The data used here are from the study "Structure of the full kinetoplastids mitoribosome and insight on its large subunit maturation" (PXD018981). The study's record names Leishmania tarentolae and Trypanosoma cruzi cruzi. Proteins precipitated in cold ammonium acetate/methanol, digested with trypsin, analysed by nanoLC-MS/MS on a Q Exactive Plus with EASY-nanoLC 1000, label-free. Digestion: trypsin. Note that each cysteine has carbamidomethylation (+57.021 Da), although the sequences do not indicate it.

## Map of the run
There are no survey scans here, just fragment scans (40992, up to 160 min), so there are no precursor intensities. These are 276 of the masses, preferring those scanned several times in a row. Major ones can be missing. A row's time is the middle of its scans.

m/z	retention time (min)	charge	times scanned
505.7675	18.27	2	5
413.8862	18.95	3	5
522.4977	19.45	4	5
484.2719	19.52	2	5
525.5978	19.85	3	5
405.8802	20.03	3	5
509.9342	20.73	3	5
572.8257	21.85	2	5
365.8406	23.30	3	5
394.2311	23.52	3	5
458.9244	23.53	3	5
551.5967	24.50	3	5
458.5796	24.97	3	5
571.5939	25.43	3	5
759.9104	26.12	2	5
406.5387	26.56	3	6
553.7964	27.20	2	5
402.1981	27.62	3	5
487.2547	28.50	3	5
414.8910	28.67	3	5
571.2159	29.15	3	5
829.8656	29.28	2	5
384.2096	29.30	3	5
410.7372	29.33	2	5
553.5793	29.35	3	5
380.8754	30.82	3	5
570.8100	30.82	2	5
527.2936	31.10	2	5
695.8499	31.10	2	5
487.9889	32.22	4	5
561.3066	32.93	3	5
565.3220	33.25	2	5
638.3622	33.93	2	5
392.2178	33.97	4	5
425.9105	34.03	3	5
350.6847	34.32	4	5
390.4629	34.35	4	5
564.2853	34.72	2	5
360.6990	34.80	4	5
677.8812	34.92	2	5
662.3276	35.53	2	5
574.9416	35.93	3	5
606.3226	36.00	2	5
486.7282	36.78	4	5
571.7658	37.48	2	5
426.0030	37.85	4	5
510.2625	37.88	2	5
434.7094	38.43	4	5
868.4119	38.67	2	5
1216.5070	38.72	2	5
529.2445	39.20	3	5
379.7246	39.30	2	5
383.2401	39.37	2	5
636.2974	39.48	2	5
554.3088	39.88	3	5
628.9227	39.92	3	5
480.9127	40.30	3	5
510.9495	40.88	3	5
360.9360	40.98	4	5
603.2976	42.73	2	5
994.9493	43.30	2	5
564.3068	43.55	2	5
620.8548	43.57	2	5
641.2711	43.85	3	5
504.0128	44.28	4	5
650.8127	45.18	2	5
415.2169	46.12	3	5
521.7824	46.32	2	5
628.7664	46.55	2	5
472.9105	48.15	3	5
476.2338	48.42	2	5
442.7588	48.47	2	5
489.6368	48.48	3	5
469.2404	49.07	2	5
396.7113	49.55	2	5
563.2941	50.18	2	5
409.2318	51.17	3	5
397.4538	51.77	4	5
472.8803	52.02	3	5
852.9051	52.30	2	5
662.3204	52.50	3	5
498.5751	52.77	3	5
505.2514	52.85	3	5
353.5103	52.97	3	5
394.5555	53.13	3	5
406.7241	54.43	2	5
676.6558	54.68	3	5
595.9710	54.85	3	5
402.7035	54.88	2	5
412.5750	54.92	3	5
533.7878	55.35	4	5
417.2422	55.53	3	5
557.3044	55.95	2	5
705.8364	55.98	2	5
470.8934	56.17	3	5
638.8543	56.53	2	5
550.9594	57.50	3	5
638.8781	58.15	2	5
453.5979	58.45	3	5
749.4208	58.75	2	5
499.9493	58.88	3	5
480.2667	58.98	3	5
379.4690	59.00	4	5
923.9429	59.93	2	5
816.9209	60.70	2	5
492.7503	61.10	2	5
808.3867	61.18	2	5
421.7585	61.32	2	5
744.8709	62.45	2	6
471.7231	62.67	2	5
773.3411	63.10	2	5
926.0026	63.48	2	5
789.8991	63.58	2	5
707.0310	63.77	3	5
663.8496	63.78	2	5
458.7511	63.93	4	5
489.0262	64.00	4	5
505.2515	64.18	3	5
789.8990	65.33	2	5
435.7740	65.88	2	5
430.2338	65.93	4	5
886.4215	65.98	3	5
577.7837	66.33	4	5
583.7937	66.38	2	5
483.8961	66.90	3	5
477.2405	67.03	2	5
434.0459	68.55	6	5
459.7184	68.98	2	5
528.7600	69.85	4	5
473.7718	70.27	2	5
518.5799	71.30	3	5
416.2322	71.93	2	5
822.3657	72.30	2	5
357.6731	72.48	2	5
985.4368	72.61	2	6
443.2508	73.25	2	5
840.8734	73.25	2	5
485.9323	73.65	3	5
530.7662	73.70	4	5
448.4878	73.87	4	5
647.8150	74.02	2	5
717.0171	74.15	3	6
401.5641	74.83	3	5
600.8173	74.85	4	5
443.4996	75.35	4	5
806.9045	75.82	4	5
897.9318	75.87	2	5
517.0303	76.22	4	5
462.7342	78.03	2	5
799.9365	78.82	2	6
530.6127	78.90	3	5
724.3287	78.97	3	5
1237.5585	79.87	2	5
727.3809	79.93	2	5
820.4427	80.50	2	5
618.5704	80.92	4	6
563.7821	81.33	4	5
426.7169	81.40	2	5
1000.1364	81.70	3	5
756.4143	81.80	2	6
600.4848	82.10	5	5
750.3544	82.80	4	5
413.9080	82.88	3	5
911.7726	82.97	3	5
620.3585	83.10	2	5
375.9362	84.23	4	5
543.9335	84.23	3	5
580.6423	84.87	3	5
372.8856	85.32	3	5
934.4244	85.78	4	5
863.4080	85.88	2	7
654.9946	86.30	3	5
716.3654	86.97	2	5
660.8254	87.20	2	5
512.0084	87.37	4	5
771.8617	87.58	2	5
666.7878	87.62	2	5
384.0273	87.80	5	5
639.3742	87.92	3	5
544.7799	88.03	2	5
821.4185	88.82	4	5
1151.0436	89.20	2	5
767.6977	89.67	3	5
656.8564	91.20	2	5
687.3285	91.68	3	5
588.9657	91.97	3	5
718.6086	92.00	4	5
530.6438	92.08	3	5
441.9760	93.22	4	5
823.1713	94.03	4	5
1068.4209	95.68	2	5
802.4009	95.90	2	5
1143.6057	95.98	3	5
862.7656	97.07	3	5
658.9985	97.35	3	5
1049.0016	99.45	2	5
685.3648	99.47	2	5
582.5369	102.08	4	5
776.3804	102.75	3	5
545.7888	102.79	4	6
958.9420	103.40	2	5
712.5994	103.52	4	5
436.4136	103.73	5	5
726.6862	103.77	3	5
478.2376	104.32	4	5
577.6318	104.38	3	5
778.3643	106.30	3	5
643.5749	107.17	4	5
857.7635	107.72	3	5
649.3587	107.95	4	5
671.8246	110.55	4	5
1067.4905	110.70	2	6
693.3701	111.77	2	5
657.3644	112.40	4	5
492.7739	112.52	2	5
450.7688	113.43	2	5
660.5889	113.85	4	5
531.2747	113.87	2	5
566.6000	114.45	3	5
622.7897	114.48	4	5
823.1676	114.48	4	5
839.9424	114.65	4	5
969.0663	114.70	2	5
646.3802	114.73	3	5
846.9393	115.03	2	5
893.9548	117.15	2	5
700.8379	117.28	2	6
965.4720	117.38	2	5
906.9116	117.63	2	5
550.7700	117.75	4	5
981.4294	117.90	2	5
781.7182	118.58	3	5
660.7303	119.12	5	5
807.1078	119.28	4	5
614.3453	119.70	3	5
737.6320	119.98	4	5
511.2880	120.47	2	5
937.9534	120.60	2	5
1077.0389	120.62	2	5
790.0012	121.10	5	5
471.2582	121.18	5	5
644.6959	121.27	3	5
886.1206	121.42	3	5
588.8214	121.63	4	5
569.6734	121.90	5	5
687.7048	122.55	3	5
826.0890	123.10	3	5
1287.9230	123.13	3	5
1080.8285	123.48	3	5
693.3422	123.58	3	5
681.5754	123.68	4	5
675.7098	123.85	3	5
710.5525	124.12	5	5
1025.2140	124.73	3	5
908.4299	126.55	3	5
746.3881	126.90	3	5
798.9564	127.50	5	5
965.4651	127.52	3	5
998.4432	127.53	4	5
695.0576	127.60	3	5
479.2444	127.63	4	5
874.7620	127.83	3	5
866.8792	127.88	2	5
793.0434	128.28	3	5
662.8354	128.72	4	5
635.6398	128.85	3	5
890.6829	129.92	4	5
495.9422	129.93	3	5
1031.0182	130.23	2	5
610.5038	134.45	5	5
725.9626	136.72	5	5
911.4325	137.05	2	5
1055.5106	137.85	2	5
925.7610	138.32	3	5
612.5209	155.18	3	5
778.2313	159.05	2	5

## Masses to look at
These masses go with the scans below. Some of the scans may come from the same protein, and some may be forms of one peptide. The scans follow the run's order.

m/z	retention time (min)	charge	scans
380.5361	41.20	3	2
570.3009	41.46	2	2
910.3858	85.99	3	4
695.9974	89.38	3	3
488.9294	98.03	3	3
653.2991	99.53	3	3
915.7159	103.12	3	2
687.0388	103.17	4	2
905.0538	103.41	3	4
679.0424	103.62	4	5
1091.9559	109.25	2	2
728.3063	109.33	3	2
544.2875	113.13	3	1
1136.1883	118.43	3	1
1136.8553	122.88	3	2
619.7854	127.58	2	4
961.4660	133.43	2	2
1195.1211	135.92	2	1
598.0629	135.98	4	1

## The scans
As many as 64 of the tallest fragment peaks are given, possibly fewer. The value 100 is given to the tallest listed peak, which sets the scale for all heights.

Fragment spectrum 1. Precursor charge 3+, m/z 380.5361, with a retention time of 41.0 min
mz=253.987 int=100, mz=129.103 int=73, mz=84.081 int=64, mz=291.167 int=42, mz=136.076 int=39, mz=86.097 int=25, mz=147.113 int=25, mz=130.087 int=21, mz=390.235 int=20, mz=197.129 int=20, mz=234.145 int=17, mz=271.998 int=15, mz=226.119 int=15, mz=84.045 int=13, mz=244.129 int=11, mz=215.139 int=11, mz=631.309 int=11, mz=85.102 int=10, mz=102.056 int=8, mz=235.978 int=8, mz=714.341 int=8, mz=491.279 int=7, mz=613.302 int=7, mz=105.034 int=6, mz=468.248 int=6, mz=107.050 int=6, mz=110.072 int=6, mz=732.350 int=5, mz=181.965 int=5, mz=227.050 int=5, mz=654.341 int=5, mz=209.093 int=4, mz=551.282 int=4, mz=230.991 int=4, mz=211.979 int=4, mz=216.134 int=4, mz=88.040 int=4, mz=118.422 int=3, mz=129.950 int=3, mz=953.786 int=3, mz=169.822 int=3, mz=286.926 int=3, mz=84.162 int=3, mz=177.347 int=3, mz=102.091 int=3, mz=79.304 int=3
Assignment: ELDKYTVGSK - 0.99
Protein: Uncharacterized protein (LtaPh_3535400, A0A640KU25)
Fragment ions: y1-H2O at 129.103; imm K-NH3 at 84.081; y3 at 291.167; imm Y at 136.076; imm L/I at 86.097; y1 at 147.113; y1-NH3 at 130.087; y4 at 390.235; y2 at 234.145; int(VGS-H2O) at 226.119; imm E-H2O at 84.045; int(VGS) at 244.129; a2 at 215.139; b5-H2O at 631.309; a1 at 102.056; y5 at 491.279; b4-H2O at 468.248; b6-H2O at 732.350; y6 at 654.341; y2-H2O at 216.134; imm D at 88.040

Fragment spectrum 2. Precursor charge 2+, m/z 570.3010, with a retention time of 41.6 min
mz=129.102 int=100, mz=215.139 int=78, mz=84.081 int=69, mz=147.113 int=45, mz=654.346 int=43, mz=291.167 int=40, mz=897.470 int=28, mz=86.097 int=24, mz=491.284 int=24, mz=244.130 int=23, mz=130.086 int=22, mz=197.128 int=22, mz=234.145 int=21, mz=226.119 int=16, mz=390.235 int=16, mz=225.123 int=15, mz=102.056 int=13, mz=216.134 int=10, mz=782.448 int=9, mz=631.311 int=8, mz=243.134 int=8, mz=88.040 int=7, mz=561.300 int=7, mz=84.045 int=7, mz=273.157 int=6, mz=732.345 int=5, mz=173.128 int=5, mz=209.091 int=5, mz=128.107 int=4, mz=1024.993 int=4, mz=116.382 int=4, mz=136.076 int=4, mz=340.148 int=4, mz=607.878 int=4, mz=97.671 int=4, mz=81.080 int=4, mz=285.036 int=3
Same neutral mass as scan 1, in a different charge state. The peaks in common include scan 1's y1, y2, y3, y4, y5 and y6.
Assignment: ELDKYTVGSK - 0.99
Protein: Uncharacterized protein (LtaPh_3535400, A0A640KU25)
Fragment ions: y1-H2O at 129.102; a2 at 215.139; imm K-NH3 at 84.081; y1 at 147.113; y6 at 654.346; y3 at 291.167; y8 at 897.470; imm L/I at 86.097; y5 at 491.284; int(DK) at 244.130; y1-NH3 at 130.086; y2 at 234.145; y4 at 390.235; b2-H2O at 225.123; a1 at 102.056; y2-H2O at 216.134; y7 at 782.448; b5-H2O at 631.311; b2 at 243.134; imm D at 88.040; p-H2O²⁺ at 561.300; imm E-H2O at 84.045; y3-H2O at 273.157; imm Y at 136.076; b3-H2O at 340.148

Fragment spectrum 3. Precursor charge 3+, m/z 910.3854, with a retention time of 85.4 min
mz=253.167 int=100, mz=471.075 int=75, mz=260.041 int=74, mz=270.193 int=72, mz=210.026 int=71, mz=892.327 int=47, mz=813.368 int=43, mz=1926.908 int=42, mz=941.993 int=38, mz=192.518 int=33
Assignment: IRPEDSDAWTESMEDM(+15.99)DRSESAR - 0.30; IRPEDSDAWTESM(+15.99)EDMDRSESAR - 0.25
Protein: Uncharacterized protein (LtaPh_3535400, A0A640KU25), if the peptide is right
Fragment ions, assuming the first: b2-NH3 at 253.167; b2 at 270.193; b7 at 813.368

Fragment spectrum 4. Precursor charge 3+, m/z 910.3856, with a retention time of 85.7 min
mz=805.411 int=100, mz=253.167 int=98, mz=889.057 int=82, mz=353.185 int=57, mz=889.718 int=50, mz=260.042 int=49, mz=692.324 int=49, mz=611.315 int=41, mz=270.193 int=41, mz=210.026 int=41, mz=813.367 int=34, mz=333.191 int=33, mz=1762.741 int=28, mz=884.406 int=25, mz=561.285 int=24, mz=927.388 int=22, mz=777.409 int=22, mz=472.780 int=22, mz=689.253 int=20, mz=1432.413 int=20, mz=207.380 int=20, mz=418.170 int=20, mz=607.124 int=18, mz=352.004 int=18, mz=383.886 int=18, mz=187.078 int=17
Assignment: IRPEDSDAWTESMEDM(+15.99)DRSESAR - 0.50; IRPEDSDAWTESM(+15.99)EDMDRSESAR - 0.40
Protein: Uncharacterized protein (LtaPh_3535400, A0A640KU25)
Fragment ions, assuming the first: b2-NH3 at 253.167; p-CH4SO³⁺ at 889.057; y6²⁺ at 353.185; b5 at 611.315; b2 at 270.193; b7 at 813.367; y3 at 333.191; b15 at 1762.741; b8 at 884.406

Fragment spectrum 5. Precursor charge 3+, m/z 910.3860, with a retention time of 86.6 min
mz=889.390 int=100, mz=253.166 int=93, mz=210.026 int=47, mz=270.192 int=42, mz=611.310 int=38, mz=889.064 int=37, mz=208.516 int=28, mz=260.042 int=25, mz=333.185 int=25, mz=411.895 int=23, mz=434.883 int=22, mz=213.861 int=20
Assignment: IRPEDSDAWTESMEDM(+15.99)DRSESAR - 0.30; IRPEDSDAWTESM(+15.99)EDMDRSESAR - 0.25
Protein: Uncharacterized protein (LtaPh_3535400, A0A640KU25), if the peptide is right
Fragment ions, assuming the first: b2-NH3 at 253.166; b2 at 270.192; b5 at 611.310; y3 at 333.185

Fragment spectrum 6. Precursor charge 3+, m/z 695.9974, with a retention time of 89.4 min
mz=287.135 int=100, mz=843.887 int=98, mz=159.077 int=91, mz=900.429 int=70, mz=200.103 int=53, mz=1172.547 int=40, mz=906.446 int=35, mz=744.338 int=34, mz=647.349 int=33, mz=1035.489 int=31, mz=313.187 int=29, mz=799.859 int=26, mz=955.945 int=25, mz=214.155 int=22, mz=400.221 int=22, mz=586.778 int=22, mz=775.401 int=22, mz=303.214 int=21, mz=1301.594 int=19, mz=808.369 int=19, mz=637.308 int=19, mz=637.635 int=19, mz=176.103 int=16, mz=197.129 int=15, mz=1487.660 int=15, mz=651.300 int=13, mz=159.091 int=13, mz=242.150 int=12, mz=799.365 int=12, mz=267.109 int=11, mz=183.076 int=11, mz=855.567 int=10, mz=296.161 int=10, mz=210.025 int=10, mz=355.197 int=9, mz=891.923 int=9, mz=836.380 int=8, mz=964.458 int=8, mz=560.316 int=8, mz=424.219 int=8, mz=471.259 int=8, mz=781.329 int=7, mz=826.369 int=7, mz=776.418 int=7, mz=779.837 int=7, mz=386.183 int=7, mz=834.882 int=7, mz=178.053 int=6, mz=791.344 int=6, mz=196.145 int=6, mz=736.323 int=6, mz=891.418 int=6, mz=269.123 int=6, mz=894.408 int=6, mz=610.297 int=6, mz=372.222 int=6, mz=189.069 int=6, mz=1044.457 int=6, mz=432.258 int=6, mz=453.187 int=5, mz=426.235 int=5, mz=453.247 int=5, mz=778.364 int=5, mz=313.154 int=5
Assignment: SAQLAQWEHEMQSQERK - 0.99
Protein: Uncharacterized protein (LtaPh_3535400, A0A640KU25)
Fragment ions: b3 at 287.135; y13²⁺ at 843.887; b2 at 159.077; y14²⁺ at 900.429; int(AQ) at 200.103; y9 at 1172.547; y7 at 906.446; y11²⁺ at 744.338; y5 at 647.349; y8 at 1035.489; int(AQL) at 313.187; y12-NH3²⁺ at 799.859; y15-NH3²⁺ at 955.945; int(QL-CO) at 214.155; b4 at 400.221; y9²⁺ at 586.778; y6 at 775.401; y2 at 303.214; y10 at 1301.594; y12²⁺ at 808.369; y11 at 1487.660; y10²⁺ at 651.300; imm W at 159.091; int(QL) at 242.150; y12-H2O²⁺ at 799.365; int(EH) at 267.109; y14-NH3²⁺ at 891.923; y15²⁺ at 964.458; y4 at 560.316; b5 at 471.259; int(AQW) at 386.183; y13-H2O²⁺ at 834.882; y14-H2O²⁺ at 891.418; b3-H2O at 269.123; a4 at 372.222; y3 at 432.258; int(WEH) at 453.187; b5-H2O at 453.247

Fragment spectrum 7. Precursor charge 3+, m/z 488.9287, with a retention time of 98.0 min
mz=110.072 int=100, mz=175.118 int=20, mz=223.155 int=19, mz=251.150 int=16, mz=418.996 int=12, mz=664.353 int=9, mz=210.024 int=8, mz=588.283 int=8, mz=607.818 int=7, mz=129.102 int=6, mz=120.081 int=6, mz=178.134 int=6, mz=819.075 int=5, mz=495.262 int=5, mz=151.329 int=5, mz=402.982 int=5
Assignment: HLDLLREFHER - 0.90
Protein: Uncharacterized protein (LtaPh_3535400, A0A640KU25)
Fragment ions: imm H at 110.072; y1 at 175.118; a2 at 223.155; b2 at 251.150; y10²⁺ at 664.353; y4 at 588.283; y9²⁺ at 607.818; imm F at 120.081

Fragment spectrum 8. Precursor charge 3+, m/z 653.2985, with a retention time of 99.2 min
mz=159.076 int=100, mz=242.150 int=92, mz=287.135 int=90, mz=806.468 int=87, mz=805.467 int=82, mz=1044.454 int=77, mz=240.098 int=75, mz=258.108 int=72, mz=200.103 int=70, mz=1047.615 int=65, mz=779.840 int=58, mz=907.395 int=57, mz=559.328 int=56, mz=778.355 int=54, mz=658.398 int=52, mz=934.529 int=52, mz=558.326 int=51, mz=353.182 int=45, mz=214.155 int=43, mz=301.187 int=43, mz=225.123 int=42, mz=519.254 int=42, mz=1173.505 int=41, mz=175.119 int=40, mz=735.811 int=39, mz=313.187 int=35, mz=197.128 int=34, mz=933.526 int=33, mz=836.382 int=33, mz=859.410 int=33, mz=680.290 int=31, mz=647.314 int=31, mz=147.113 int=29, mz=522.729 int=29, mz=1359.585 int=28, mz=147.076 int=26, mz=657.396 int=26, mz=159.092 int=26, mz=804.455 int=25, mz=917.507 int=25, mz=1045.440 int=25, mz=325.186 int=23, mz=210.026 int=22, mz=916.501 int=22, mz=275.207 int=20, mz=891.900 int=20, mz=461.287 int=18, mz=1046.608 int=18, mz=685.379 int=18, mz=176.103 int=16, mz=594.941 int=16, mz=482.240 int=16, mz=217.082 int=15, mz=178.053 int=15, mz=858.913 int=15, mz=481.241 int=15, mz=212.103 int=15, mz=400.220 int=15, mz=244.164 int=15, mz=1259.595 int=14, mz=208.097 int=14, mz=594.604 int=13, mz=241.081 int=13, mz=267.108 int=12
Against scan 6, this peptide measures about 128.10 Da lighter. The peaks in common include scan 6's b2, b3 and b4. Shifted by that mass: scan 6's y2 to 175.119 (y1 here), y5 to 519.254 (y4 here), y6 to 647.314 (y5 here), y7 to 778.355 (y6 here), y8 to 907.395 (y7 here).
Assignment: SAQLAQWEHEMQSQER - 0.99
Protein: Uncharacterized protein (LtaPh_3535400, A0A640KU25)
Fragment ions: b2 at 159.076; b3 at 287.135; y8 at 1044.454; y12²⁺ at 779.840; y7 at 907.395; y6 at 778.355; y4 at 519.254; y9 at 1173.505; y1 at 175.119; y11-NH3²⁺ at 735.811; int(AQL) at 313.187; y13²⁺ at 836.382; y10²⁺ at 680.290; y5 at 647.314; y8²⁺ at 522.729; y10 at 1359.585; imm W at 159.092; y14-NH3²⁺ at 891.900; b4 at 400.220; y3-NH3²⁺ at 208.097

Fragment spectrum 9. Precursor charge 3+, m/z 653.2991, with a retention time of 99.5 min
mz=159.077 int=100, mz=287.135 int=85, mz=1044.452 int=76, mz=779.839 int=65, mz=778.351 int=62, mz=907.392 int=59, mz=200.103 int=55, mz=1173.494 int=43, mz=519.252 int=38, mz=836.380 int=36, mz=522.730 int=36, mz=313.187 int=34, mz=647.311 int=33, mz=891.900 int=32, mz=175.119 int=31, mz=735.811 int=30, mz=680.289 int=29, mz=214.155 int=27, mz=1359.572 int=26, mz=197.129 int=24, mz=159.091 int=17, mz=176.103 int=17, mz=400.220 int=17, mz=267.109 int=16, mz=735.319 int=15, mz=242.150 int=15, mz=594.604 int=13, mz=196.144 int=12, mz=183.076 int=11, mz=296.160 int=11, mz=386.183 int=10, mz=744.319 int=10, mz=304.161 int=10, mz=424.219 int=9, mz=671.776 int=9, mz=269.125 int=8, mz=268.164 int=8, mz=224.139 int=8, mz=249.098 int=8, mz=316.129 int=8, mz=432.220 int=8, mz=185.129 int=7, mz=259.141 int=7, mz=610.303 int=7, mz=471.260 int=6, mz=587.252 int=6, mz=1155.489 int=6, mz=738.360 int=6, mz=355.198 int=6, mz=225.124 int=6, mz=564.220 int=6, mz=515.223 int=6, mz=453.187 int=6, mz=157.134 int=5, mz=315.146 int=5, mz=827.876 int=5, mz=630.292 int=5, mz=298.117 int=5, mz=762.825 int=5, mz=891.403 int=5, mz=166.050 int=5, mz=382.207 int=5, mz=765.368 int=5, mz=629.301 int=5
The same precursor as scan 8 and at about the same time. The peaks in common include that scan's y7, y8, y8²⁺, y9, y10, y10²⁺, y12²⁺ and y13²⁺.
Assignment: SAQLAQWEHEMQSQER - 0.99
Protein: Uncharacterized protein (LtaPh_3535400, A0A640KU25)
Fragment ions: b2 at 159.077; b3 at 287.135; y8 at 1044.452; y12²⁺ at 779.839; y6 at 778.351; y7 at 907.392; int(AQ) at 200.103; y9 at 1173.494; y4 at 519.252; y13²⁺ at 836.380; y8²⁺ at 522.730; int(AQL) at 313.187; y5 at 647.311; y14-NH3²⁺ at 891.900; y1 at 175.119; y11-NH3²⁺ at 735.811; y10²⁺ at 680.289; int(QL-CO) at 214.155; y10 at 1359.572; imm W at 159.091; b4 at 400.220; int(EH) at 267.109; y11-H2O²⁺ at 735.319; int(QL) at 242.150; int(AQW) at 386.183; y11²⁺ at 744.319; y2 at 304.161; y10-NH3²⁺ at 671.776; b3-H2O at 269.125; int(EH-H2O) at 249.098; int(WE) at 316.129; y3 at 432.220; int(LA) at 185.129; a3 at 259.141; b5 at 471.260; y9²⁺ at 587.252; y9-H2O at 1155.489; int(AQWE) at 515.223; int(WEH) at 453.187; int(LA-CO) at 157.134; int(QW) at 315.146; b14²⁺ at 827.876; int(WE-H2O) at 298.117; y14-H2O²⁺ at 891.403; b4-H2O at 382.207; y5-H2O at 629.301

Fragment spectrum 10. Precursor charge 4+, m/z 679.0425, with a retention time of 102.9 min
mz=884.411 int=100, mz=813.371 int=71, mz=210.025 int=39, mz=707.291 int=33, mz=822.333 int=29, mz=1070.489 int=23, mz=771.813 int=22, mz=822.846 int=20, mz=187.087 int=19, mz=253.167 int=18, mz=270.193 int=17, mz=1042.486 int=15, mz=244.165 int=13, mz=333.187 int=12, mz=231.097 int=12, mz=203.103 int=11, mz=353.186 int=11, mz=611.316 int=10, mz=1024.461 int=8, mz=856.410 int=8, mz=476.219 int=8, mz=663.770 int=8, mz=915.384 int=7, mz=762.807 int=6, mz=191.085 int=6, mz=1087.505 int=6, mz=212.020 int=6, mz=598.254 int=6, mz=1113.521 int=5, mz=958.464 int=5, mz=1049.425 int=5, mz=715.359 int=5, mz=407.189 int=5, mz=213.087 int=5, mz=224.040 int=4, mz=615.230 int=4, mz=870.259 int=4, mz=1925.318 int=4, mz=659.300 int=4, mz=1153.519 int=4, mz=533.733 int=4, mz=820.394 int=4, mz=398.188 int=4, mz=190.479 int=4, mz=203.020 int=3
Assignment: IRPEDSDAWTESMEDMDRSESAR - 0.99
Protein: Uncharacterized protein (LtaPh_3535400, A0A640KU25)
Fragment ions: b8 at 884.411; b7 at 813.371; y12²⁺ at 707.291; y14²⁺ at 822.333; b9 at 1070.489; y13²⁺ at 771.813; b2-NH3 at 253.167; b2 at 270.193; y3 at 333.187; int(TE) at 231.097; int(TE-CO) at 203.103; y6²⁺ at 353.186; b5 at 611.316; a8 at 856.410; y8²⁺ at 476.219; y11²⁺ at 663.770; y15²⁺ at 915.384; y13-H2O²⁺ at 762.807; y10²⁺ at 598.254; y9-NH3 at 1049.425; b7²⁺ at 407.189; int(TE-H2O) at 213.087; int(PEDSDA) at 615.230; b10-H2O at 1153.519; y9²⁺ at 533.733; y7 at 820.394; b7-H2O²⁺ at 398.188

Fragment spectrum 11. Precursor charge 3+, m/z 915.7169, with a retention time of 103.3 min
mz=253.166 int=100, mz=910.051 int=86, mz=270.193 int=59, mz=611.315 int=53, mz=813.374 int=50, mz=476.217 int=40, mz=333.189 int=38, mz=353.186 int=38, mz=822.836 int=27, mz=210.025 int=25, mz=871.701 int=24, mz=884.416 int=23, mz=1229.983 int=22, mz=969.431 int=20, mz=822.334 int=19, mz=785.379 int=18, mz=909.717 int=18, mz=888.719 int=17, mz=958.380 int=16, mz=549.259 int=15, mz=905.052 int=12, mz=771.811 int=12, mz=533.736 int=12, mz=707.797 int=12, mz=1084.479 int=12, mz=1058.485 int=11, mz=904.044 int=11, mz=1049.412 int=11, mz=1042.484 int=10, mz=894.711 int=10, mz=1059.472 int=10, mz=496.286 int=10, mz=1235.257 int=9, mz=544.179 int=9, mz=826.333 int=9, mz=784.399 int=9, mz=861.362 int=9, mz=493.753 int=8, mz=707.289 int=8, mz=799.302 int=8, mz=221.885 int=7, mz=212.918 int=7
Against scan 10, the neutral mass is about 31.99 Da heavier. The peaks in common include scan 10's b2, b5, b7, b8, y3 and y6²⁺.
Assignment: IRPEDSDAWTESM(+15.99)EDM(+15.99)DRSESAR - 0.80; IRPEDSDAW(+15.99)TESM(+15.99)EDMDRSESAR - 0.10
Protein: Uncharacterized protein (LtaPh_3535400, A0A640KU25)
Fragment ions, assuming the first: b2-NH3 at 253.166; p-NH3³⁺ at 910.051; b2 at 270.193; b5 at 611.315; b7 at 813.374; y3 at 333.189; y6²⁺ at 353.186; b8 at 884.416; y21-NH3²⁺ at 1229.983; a7 at 785.379; p-H2O³⁺ at 909.717; y16-NH3²⁺ at 958.380; y5 at 549.259; b4 at 496.286

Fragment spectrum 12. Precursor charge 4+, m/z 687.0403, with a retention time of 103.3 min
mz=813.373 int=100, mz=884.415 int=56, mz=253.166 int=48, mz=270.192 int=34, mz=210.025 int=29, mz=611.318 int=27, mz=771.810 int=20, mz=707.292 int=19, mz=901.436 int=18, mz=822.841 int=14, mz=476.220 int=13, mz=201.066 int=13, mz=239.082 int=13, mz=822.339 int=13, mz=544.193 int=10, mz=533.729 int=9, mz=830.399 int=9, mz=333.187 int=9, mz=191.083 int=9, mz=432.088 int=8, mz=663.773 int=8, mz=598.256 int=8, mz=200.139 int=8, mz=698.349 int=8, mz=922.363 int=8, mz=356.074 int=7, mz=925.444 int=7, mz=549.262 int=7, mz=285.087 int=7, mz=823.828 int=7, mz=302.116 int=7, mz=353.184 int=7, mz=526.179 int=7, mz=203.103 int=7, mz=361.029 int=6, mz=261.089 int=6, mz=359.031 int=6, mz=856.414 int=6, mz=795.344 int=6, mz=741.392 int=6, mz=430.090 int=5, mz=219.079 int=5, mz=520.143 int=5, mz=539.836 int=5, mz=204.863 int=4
Compared with scan 10, this peptide measures about 31.99 Da heavier. The peaks in common include scan 10's b5, b7, b8, y3, y6²⁺, y8²⁺, y9²⁺ and y10²⁺.
Assignment: IRPEDSDAW(+15.99)TESM(+15.99)EDMDRSESAR - 0.55; IRPEDSDAWTESM(+15.99)EDM(+15.99)DRSESAR - 0.45
Protein: Uncharacterized protein (LtaPh_3535400, A0A640KU25)
Fragment ions, assuming the first: b7 at 813.373; b8 at 884.415; b2-NH3 at 253.166; b2 at 270.192; b5 at 611.318; y8²⁺ at 476.220; y9²⁺ at 533.729; y3 at 333.187; y10²⁺ at 598.256; b6 at 698.349; y15-H2O²⁺ at 922.363; y5 at 549.262; y6²⁺ at 353.184; a8 at 856.414

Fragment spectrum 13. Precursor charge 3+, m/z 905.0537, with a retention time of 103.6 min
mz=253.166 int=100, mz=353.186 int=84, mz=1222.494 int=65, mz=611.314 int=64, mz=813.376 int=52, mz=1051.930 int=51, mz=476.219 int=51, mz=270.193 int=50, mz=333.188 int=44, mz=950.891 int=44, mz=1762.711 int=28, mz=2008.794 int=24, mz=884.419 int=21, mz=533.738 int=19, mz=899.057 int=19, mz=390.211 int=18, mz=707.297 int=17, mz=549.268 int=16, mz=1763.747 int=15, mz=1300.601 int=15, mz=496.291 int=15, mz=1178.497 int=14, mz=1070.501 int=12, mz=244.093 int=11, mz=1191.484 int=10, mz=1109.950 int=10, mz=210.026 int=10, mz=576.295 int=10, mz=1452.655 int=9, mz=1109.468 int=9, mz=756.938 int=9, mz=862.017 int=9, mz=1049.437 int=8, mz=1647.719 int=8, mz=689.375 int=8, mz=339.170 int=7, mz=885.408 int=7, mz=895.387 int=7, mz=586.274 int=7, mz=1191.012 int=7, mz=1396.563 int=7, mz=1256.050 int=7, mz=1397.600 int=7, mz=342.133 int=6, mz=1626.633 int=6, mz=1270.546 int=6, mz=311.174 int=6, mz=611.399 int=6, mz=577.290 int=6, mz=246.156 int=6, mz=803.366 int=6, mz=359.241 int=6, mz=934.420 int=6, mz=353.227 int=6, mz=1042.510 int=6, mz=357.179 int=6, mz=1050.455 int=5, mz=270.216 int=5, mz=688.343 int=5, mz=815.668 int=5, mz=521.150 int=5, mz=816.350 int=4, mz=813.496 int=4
Same neutral mass as scan 10, in a different charge state. Shared peaks include scan 10's b7, b8, b9, y3, y6²⁺, y8²⁺, y9²⁺ and y12²⁺.
Assignment: IRPEDSDAWTESMEDMDRSESAR - 0.99
Protein: Uncharacterized protein (LtaPh_3535400, A0A640KU25)
Fragment ions: b2-NH3 at 253.166; y6²⁺ at 353.186; y21²⁺ at 1222.494; b5 at 611.314; b7 at 813.376; y18²⁺ at 1051.930; y8²⁺ at 476.219; b2 at 270.193; y3 at 333.188; y16²⁺ at 950.891; b15 at 1762.711; b17 at 2008.794; b8 at 884.419; y9²⁺ at 533.738; p-H2O³⁺ at 899.057; y12²⁺ at 707.297; y5 at 549.268; b11 at 1300.601; b4 at 496.291; y10-NH3 at 1178.497; b9 at 1070.501; y9-NH3 at 1049.437; b14 at 1647.719; b10²⁺ at 586.274; y12-NH3 at 1396.563; int(PED) at 342.133; y14-NH3 at 1626.633; y2 at 246.156; y7-NH3 at 803.366; y8-NH3 at 934.420; y6-NH3 at 688.343

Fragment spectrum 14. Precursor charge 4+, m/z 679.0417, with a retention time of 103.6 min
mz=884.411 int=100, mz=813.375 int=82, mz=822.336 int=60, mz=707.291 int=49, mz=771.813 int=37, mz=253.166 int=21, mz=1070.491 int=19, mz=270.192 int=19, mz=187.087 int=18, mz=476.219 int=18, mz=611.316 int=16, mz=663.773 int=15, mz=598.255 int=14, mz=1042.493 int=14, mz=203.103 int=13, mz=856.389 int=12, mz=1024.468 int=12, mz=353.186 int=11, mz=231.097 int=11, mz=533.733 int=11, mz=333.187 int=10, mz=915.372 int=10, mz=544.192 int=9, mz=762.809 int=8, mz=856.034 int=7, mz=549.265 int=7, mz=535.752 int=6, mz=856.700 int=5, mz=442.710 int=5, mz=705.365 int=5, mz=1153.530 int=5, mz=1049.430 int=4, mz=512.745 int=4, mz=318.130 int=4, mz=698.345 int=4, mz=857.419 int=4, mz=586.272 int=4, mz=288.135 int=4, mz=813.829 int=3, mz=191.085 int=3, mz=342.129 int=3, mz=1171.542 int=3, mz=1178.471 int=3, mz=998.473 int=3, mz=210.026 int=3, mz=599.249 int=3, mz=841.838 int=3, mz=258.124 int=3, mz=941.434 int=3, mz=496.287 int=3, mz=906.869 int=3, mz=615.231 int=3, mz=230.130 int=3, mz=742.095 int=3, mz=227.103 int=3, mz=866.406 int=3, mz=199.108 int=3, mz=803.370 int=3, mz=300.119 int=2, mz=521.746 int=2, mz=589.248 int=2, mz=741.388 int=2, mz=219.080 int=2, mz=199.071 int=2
Same neutral mass as scan 13, in a different charge state and at about the same time. The peaks in common include that scan's b9, b10²⁺, y3, y5, y6²⁺, y8²⁺, y9²⁺ and y12²⁺.
Assignment: IRPEDSDAWTESMEDMDRSESAR - 0.99
Protein: Uncharacterized protein (LtaPh_3535400, A0A640KU25)
Fragment ions: b8 at 884.411; b7 at 813.375; y14²⁺ at 822.336; y12²⁺ at 707.291; y13²⁺ at 771.813; b2-NH3 at 253.166; b9 at 1070.491; b2 at 270.192; y8²⁺ at 476.219; b5 at 611.316; y11²⁺ at 663.773; y10²⁺ at 598.255; a9 at 1042.493; int(TE-CO) at 203.103; y6²⁺ at 353.186; int(TE) at 231.097; y9²⁺ at 533.733; y3 at 333.187; y15²⁺ at 915.372; int(PEDSD) at 544.192; y13-H2O²⁺ at 762.809; y5 at 549.265; b9²⁺ at 535.752; b8²⁺ at 442.710; y6 at 705.365; b10-H2O at 1153.530; y9-NH3 at 1049.430; int(TES) at 318.130; b6 at 698.345; b10²⁺ at 586.272; int(WT) at 288.135; y14-NH3²⁺ at 813.829; int(SM-CO) at 191.085; int(PED) at 342.129; b10 at 1171.542; y10-NH3 at 1178.471; int(AW) at 258.124; b4 at 496.287; y15-NH3²⁺ at 906.869; int(AW-CO) at 230.130; int(PE) at 227.103; b8-H2O at 866.406; int(PE-CO) at 199.108; y7-NH3 at 803.370; int(TES-H2O) at 300.119; y10-H2O²⁺ at 589.248; int(SM) at 219.080

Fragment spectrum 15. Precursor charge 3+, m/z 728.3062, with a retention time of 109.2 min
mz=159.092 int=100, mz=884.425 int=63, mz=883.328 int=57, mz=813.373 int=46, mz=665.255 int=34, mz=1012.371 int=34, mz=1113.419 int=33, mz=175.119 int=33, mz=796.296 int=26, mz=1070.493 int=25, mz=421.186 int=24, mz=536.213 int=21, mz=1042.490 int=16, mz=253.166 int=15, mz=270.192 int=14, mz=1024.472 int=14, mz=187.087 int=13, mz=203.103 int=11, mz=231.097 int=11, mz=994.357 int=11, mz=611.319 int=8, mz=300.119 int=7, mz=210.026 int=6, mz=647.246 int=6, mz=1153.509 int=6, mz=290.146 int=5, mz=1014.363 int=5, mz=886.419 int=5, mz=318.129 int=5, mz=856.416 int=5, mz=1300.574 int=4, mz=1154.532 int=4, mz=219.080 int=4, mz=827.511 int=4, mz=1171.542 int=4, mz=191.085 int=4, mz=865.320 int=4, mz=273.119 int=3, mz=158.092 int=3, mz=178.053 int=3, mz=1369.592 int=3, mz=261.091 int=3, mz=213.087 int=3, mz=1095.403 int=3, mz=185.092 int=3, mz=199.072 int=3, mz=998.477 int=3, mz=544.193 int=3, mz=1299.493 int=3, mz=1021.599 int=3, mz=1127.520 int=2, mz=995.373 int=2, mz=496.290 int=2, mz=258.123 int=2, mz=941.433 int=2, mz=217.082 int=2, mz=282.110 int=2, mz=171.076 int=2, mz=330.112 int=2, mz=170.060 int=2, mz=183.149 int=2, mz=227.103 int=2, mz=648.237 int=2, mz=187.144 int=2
Compared with scan 14, the neutral mass is about 530.24 Da lighter. Recurring here: scan 14's b2, b4, b5, b7, b9 and b10. Shifted by that mass: that scan's y6 to 175.119 (y1 here).
Assignment: IRPEDSDAWTESMEDMDR - 0.99
Protein: Uncharacterized protein (LtaPh_3535400, A0A640KU25)
Fragment ions: imm W at 159.092; y7 at 883.328; b7 at 813.373; y5 at 665.255; y8 at 1012.371; y9 at 1113.419; y1 at 175.119; y6 at 796.296; b9 at 1070.493; y3 at 421.186; y4 at 536.213; a9 at 1042.490; b2-NH3 at 253.166; b2 at 270.192; int(TE-CO) at 203.103; int(TE) at 231.097; y8-H2O at 994.357; b5 at 611.319; int(TES-H2O) at 300.119; y5-H2O at 647.246; y2 at 290.146; int(TES) at 318.129; b11 at 1300.574; int(SM) at 219.080; b10 at 1171.542; int(SM-CO) at 191.085; y7-H2O at 865.320; y2-NH3 at 273.119; y1-NH3 at 158.092; b12-H2O at 1369.592; int(ME) at 261.091; int(TE-H2O) at 213.087; y9-H2O at 1095.403; int(ES-H2O) at 199.072; y10 at 1299.493; b4 at 496.290; int(AW) at 258.123; int(ES) at 217.082; int(PE) at 227.103

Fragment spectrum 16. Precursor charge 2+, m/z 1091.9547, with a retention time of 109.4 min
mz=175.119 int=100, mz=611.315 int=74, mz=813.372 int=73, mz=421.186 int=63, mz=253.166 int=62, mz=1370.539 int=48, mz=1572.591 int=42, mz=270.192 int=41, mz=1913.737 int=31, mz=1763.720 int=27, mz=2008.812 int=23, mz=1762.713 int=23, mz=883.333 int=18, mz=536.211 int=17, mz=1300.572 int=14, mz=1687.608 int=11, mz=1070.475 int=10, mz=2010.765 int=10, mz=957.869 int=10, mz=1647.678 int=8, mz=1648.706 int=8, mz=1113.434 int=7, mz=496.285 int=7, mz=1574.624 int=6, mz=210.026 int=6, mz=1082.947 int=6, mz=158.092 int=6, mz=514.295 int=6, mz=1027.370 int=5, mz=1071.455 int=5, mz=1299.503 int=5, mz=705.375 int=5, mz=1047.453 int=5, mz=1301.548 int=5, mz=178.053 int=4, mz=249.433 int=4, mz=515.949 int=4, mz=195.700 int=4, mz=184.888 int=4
Same neutral mass as scan 15, in a different charge state and at about the same time. Recurring here: that scan's b9, b11, y1, y3, y4, y7, y9 and y10.
Assignment: IRPEDSDAWTESMEDMDR - 0.99
Protein: Uncharacterized protein (LtaPh_3535400, A0A640KU25)
Fragment ions: y1 at 175.119; b5 at 611.315; b7 at 813.372; y3 at 421.186; b2-NH3 at 253.166; y11 at 1370.539; y13 at 1572.591; b2 at 270.192; y16 at 1913.737; b15 M+1 at 1763.720; b17 at 2008.812; b15 at 1762.713; y7 at 883.333; y4 at 536.211; b11 at 1300.572; y14 at 1687.608; b9 at 1070.475; b14 at 1647.678; y9 at 1113.434; b4 at 496.285; p-H2O²⁺ at 1082.947; y1-NH3 at 158.092; y10 at 1299.503

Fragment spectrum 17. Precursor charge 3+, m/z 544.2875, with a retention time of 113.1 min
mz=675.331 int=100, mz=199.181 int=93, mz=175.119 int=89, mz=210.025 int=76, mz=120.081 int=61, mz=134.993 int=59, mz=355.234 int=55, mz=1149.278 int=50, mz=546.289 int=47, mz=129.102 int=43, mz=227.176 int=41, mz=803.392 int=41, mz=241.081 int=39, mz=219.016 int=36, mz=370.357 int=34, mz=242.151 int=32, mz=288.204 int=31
Assignment: LLQMIASAQEEELR - 0.99
Protein: Uncharacterized protein (LtaPh_3535400, A0A640KU25)
Fragment ions: y5 at 675.331; a2 at 199.181; y1 at 175.119; b3 at 355.234; y4 at 546.289; b2 at 227.176; y6 at 803.392; int(LQ) at 242.151; y2 at 288.204

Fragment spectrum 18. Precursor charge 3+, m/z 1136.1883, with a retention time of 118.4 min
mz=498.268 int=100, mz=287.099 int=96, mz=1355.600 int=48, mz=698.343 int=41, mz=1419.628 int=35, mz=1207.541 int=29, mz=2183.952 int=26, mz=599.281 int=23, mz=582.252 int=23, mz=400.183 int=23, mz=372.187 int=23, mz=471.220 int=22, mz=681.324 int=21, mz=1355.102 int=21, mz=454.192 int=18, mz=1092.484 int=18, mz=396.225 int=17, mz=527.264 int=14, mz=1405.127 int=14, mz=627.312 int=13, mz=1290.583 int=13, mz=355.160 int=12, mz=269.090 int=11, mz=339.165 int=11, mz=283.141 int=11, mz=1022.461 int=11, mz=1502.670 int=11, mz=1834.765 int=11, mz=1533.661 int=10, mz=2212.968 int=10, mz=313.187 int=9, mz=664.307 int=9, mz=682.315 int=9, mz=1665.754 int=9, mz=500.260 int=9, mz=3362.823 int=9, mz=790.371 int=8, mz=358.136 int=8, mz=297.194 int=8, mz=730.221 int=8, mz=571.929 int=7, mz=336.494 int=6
Assignment: DGNIAQVPANLMPNHATENPDGGATMYEPPER - 0.90
Protein: Uncharacterized protein (LtaPh_3535400, A0A640KU25)
Fragment ions: y4 at 498.268; b3 at 287.099; y25²⁺ M+1 at 1355.600; b7 at 698.343; y13 at 1419.628; y11 at 1207.541; b6 at 599.281; b6-NH3 at 582.252; b4 at 400.183; a4 at 372.187; b5 at 471.220; b7-NH3 at 681.324; y25²⁺ at 1355.102; b5-NH3 at 454.192; int(AQVP) at 396.225; int(PANLM) at 527.264; y5 at 627.312; b3-H2O at 269.090; int(PAN) at 283.141; y8 at 1022.461; y17 at 1834.765; y14 at 1533.661; int(IAQ) at 313.187; y6 at 790.371

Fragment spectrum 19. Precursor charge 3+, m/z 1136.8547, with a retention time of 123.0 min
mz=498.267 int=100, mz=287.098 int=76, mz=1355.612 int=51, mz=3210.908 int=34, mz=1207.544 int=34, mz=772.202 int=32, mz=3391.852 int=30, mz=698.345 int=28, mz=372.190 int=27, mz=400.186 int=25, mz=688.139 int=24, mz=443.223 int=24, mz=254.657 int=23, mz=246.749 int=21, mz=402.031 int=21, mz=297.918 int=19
Assignment: DGNIAQVPANLMPNHATENPDGGATMYEPPER via the M+2 peak - 0.30; DGNIAQVPANLMPN(+0.98)HATENPDGGATMYEPPER via the M+1 peak - 0.10; DGNIAQVPAN(+0.98)LMPNHATENPDGGATMYEPPER via the M+1 peak - 0.10; DGNIAQVPANLMPNHATEN(+0.98)PDGGATMYEPPER via the M+1 peak - 0.05
Protein: Uncharacterized protein (LtaPh_3535400, A0A640KU25), if the peptide is right
Fragment ions, assuming the first: y4 at 498.267; b3 at 287.098; y11 at 1207.544; b7 at 698.345; a4 at 372.190; b4 at 400.186

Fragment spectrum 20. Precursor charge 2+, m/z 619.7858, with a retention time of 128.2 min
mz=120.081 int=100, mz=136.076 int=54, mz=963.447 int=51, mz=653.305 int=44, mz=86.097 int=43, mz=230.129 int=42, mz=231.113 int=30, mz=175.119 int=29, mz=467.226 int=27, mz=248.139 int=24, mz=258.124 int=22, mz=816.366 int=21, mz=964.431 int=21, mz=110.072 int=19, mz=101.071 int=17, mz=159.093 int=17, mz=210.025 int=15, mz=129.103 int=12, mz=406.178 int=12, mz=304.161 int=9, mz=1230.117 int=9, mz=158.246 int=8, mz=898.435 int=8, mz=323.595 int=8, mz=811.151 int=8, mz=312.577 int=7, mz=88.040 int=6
Assignment: QFFYWYER - 0.99
Protein: Uncharacterized protein (LtaPh_3535400, A0A640KU25)
Fragment ions: imm F at 120.081; imm Y at 136.076; y6 at 963.447; y4 at 653.305; y1 at 175.119; y3 at 467.226; a2 at 248.139; b2-H2O at 258.124; y5 at 816.366; a1 at 101.071; imm W at 159.093; b3-NH3 at 406.178; y2 at 304.161

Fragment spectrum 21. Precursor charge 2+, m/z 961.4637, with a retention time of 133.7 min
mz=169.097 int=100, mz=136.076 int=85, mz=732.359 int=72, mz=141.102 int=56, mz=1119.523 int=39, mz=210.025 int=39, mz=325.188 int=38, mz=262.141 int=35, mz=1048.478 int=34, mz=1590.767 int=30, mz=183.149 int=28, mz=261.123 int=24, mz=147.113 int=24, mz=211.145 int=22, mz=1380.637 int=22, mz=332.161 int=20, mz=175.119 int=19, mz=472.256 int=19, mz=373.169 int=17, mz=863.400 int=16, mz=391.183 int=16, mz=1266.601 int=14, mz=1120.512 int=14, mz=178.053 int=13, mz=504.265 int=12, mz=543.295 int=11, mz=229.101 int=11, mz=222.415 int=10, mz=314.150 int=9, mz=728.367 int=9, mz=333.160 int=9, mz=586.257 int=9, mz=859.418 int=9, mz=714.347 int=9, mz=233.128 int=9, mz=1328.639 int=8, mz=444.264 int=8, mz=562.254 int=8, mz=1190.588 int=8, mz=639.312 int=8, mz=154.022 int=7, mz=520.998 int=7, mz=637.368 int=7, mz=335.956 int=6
Assignment: APYPLNFAGQMPMLEDK - 0.99
Protein: Uncharacterized protein (LtaPh_3535400, A0A640KU25)
Fragment ions: b2 at 169.097; imm Y at 136.076; y6 at 732.359; a2 at 141.102; y10 at 1119.523; int(PLN) at 325.188; y2 at 262.141; y9 at 1048.478; y14 at 1590.767; int(PL-CO) at 183.149; int(PY) at 261.123; y1 at 147.113; int(PL) at 211.145; y12 at 1380.637; b3 at 332.161; int(PLNF) at 472.256; y3-H2O at 373.169; y7 at 863.400; y3 at 391.183; y11 at 1266.601; y4 at 504.265; int(PLNFA) at 543.295; int(MP) at 229.101; b3-H2O at 314.150; int(PMLED) at 586.257; y6-H2O at 714.347; int(PY-CO) at 233.128; b11 at 1190.588; b6-NH3 at 639.312

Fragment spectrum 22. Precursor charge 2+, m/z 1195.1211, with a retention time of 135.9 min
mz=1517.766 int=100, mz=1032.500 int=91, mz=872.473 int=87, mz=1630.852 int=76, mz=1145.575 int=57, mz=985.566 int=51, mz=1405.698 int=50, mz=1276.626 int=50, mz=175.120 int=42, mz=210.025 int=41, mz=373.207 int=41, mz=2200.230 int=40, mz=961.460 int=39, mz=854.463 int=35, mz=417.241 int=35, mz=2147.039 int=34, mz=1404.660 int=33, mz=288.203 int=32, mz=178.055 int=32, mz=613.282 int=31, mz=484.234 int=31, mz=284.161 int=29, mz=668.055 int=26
Relative to scan 17, the neutral mass is about 758.39 Da heavier. Shared peaks include scan 17's y1 and y2. Shifted by that mass: that scan's b2 to 985.566 (b9 here).
Assignment: TSLAEEKLLQMIASAQEEELR - 0.99
Protein: Uncharacterized protein (LtaPh_3535400, A0A640KU25)
Fragment ions: y13 at 1517.766; y9 at 1032.500; b8 at 872.473; y14 at 1630.852; y10 at 1145.575; b9 at 985.566; y11 at 1276.626; y1 at 175.120; b4 at 373.207; y8 at 961.460; b8-H2O at 854.463; y3 at 417.241; y12 at 1404.660; y2 at 288.203; b6-H2O at 613.282; b5-H2O at 484.234; b3-H2O at 284.161

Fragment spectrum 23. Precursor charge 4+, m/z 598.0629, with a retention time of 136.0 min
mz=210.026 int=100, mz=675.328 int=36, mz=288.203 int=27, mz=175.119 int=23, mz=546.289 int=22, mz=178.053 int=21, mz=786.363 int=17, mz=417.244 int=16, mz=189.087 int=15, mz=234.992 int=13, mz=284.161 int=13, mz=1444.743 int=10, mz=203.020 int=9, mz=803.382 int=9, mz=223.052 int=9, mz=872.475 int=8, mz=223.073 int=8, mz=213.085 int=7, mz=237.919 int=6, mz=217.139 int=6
Same neutral mass as scan 22, in a different charge state and at about the same time. Shared peaks include scan 22's b8, y1, y2 and y3.
Assignment: TSLAEEKLLQMIASAQEEELR - 0.90
Protein: Uncharacterized protein (LtaPh_3535400, A0A640KU25)
Fragment ions: y5 at 675.328; y2 at 288.203; y1 at 175.119; y4 at 546.289; y6-NH3 at 786.363; y3 at 417.244; b2 at 189.087; b3-H2O at 284.161; y6 at 803.382; b8 at 872.475

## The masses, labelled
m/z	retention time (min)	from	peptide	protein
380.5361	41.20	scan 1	ELDKYTVGSK	Uncharacterized protein (A0A640KU25)
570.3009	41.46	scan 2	ELDKYTVGSK	Uncharacterized protein (A0A640KU25)
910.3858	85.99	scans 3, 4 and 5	IRPEDSDAWTESMEDM(+15.99)DRSESAR (site uncertain)	Uncharacterized protein (A0A640KU25)
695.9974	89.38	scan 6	SAQLAQWEHEMQSQERK	Uncharacterized protein (A0A640KU25)
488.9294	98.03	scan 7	HLDLLREFHER	Uncharacterized protein (A0A640KU25)
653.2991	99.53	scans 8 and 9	SAQLAQWEHEMQSQER	Uncharacterized protein (A0A640KU25)
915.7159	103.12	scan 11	IRPEDSDAWTESM(+15.99)EDM(+15.99)DRSESAR (site uncertain)	Uncharacterized protein (A0A640KU25)
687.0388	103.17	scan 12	IRPEDSDAW(+15.99)TESM(+15.99)EDMDRSESAR (site uncertain)	Uncharacterized protein (A0A640KU25)
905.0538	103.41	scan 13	IRPEDSDAWTESMEDMDRSESAR	Uncharacterized protein (A0A640KU25)
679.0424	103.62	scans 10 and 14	IRPEDSDAWTESMEDMDRSESAR	Uncharacterized protein (A0A640KU25)
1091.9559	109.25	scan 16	IRPEDSDAWTESMEDMDR	Uncharacterized protein (A0A640KU25)
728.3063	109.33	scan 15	IRPEDSDAWTESMEDMDR	Uncharacterized protein (A0A640KU25)
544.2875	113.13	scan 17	LLQMIASAQEEELR	Uncharacterized protein (A0A640KU25)
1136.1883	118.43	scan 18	DGNIAQVPANLMPNHATENPDGGATMYEPPER	Uncharacterized protein (A0A640KU25)
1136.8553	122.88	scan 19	DGNIAQVPANLMPNHATENPDGGATMYEPPER via the M+2 peak (only a guess)	Uncharacterized protein (A0A640KU25), if the peptide is right
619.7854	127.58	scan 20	QFFYWYER	Uncharacterized protein (A0A640KU25)
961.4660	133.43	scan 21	APYPLNFAGQMPMLEDK	Uncharacterized protein (A0A640KU25)
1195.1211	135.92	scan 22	TSLAEEKLLQMIASAQEEELR	Uncharacterized protein (A0A640KU25)
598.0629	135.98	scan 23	TSLAEEKLLQMIASAQEEELR	Uncharacterized protein (A0A640KU25)

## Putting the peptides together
- Scans 1, 2, 4, 6, 7, 8, 9, 10, 11, 12, 13, 14, 15, 16, 17, 18, 20, 21, 22 and 23: 11 peptides of Uncharacterized protein (LtaPh_3535400, A0A640KU25). These scans cover residues 85-101, 119-137 and 163-265 of its 440 residues. Scans 3, 5 and 19 may belong here too.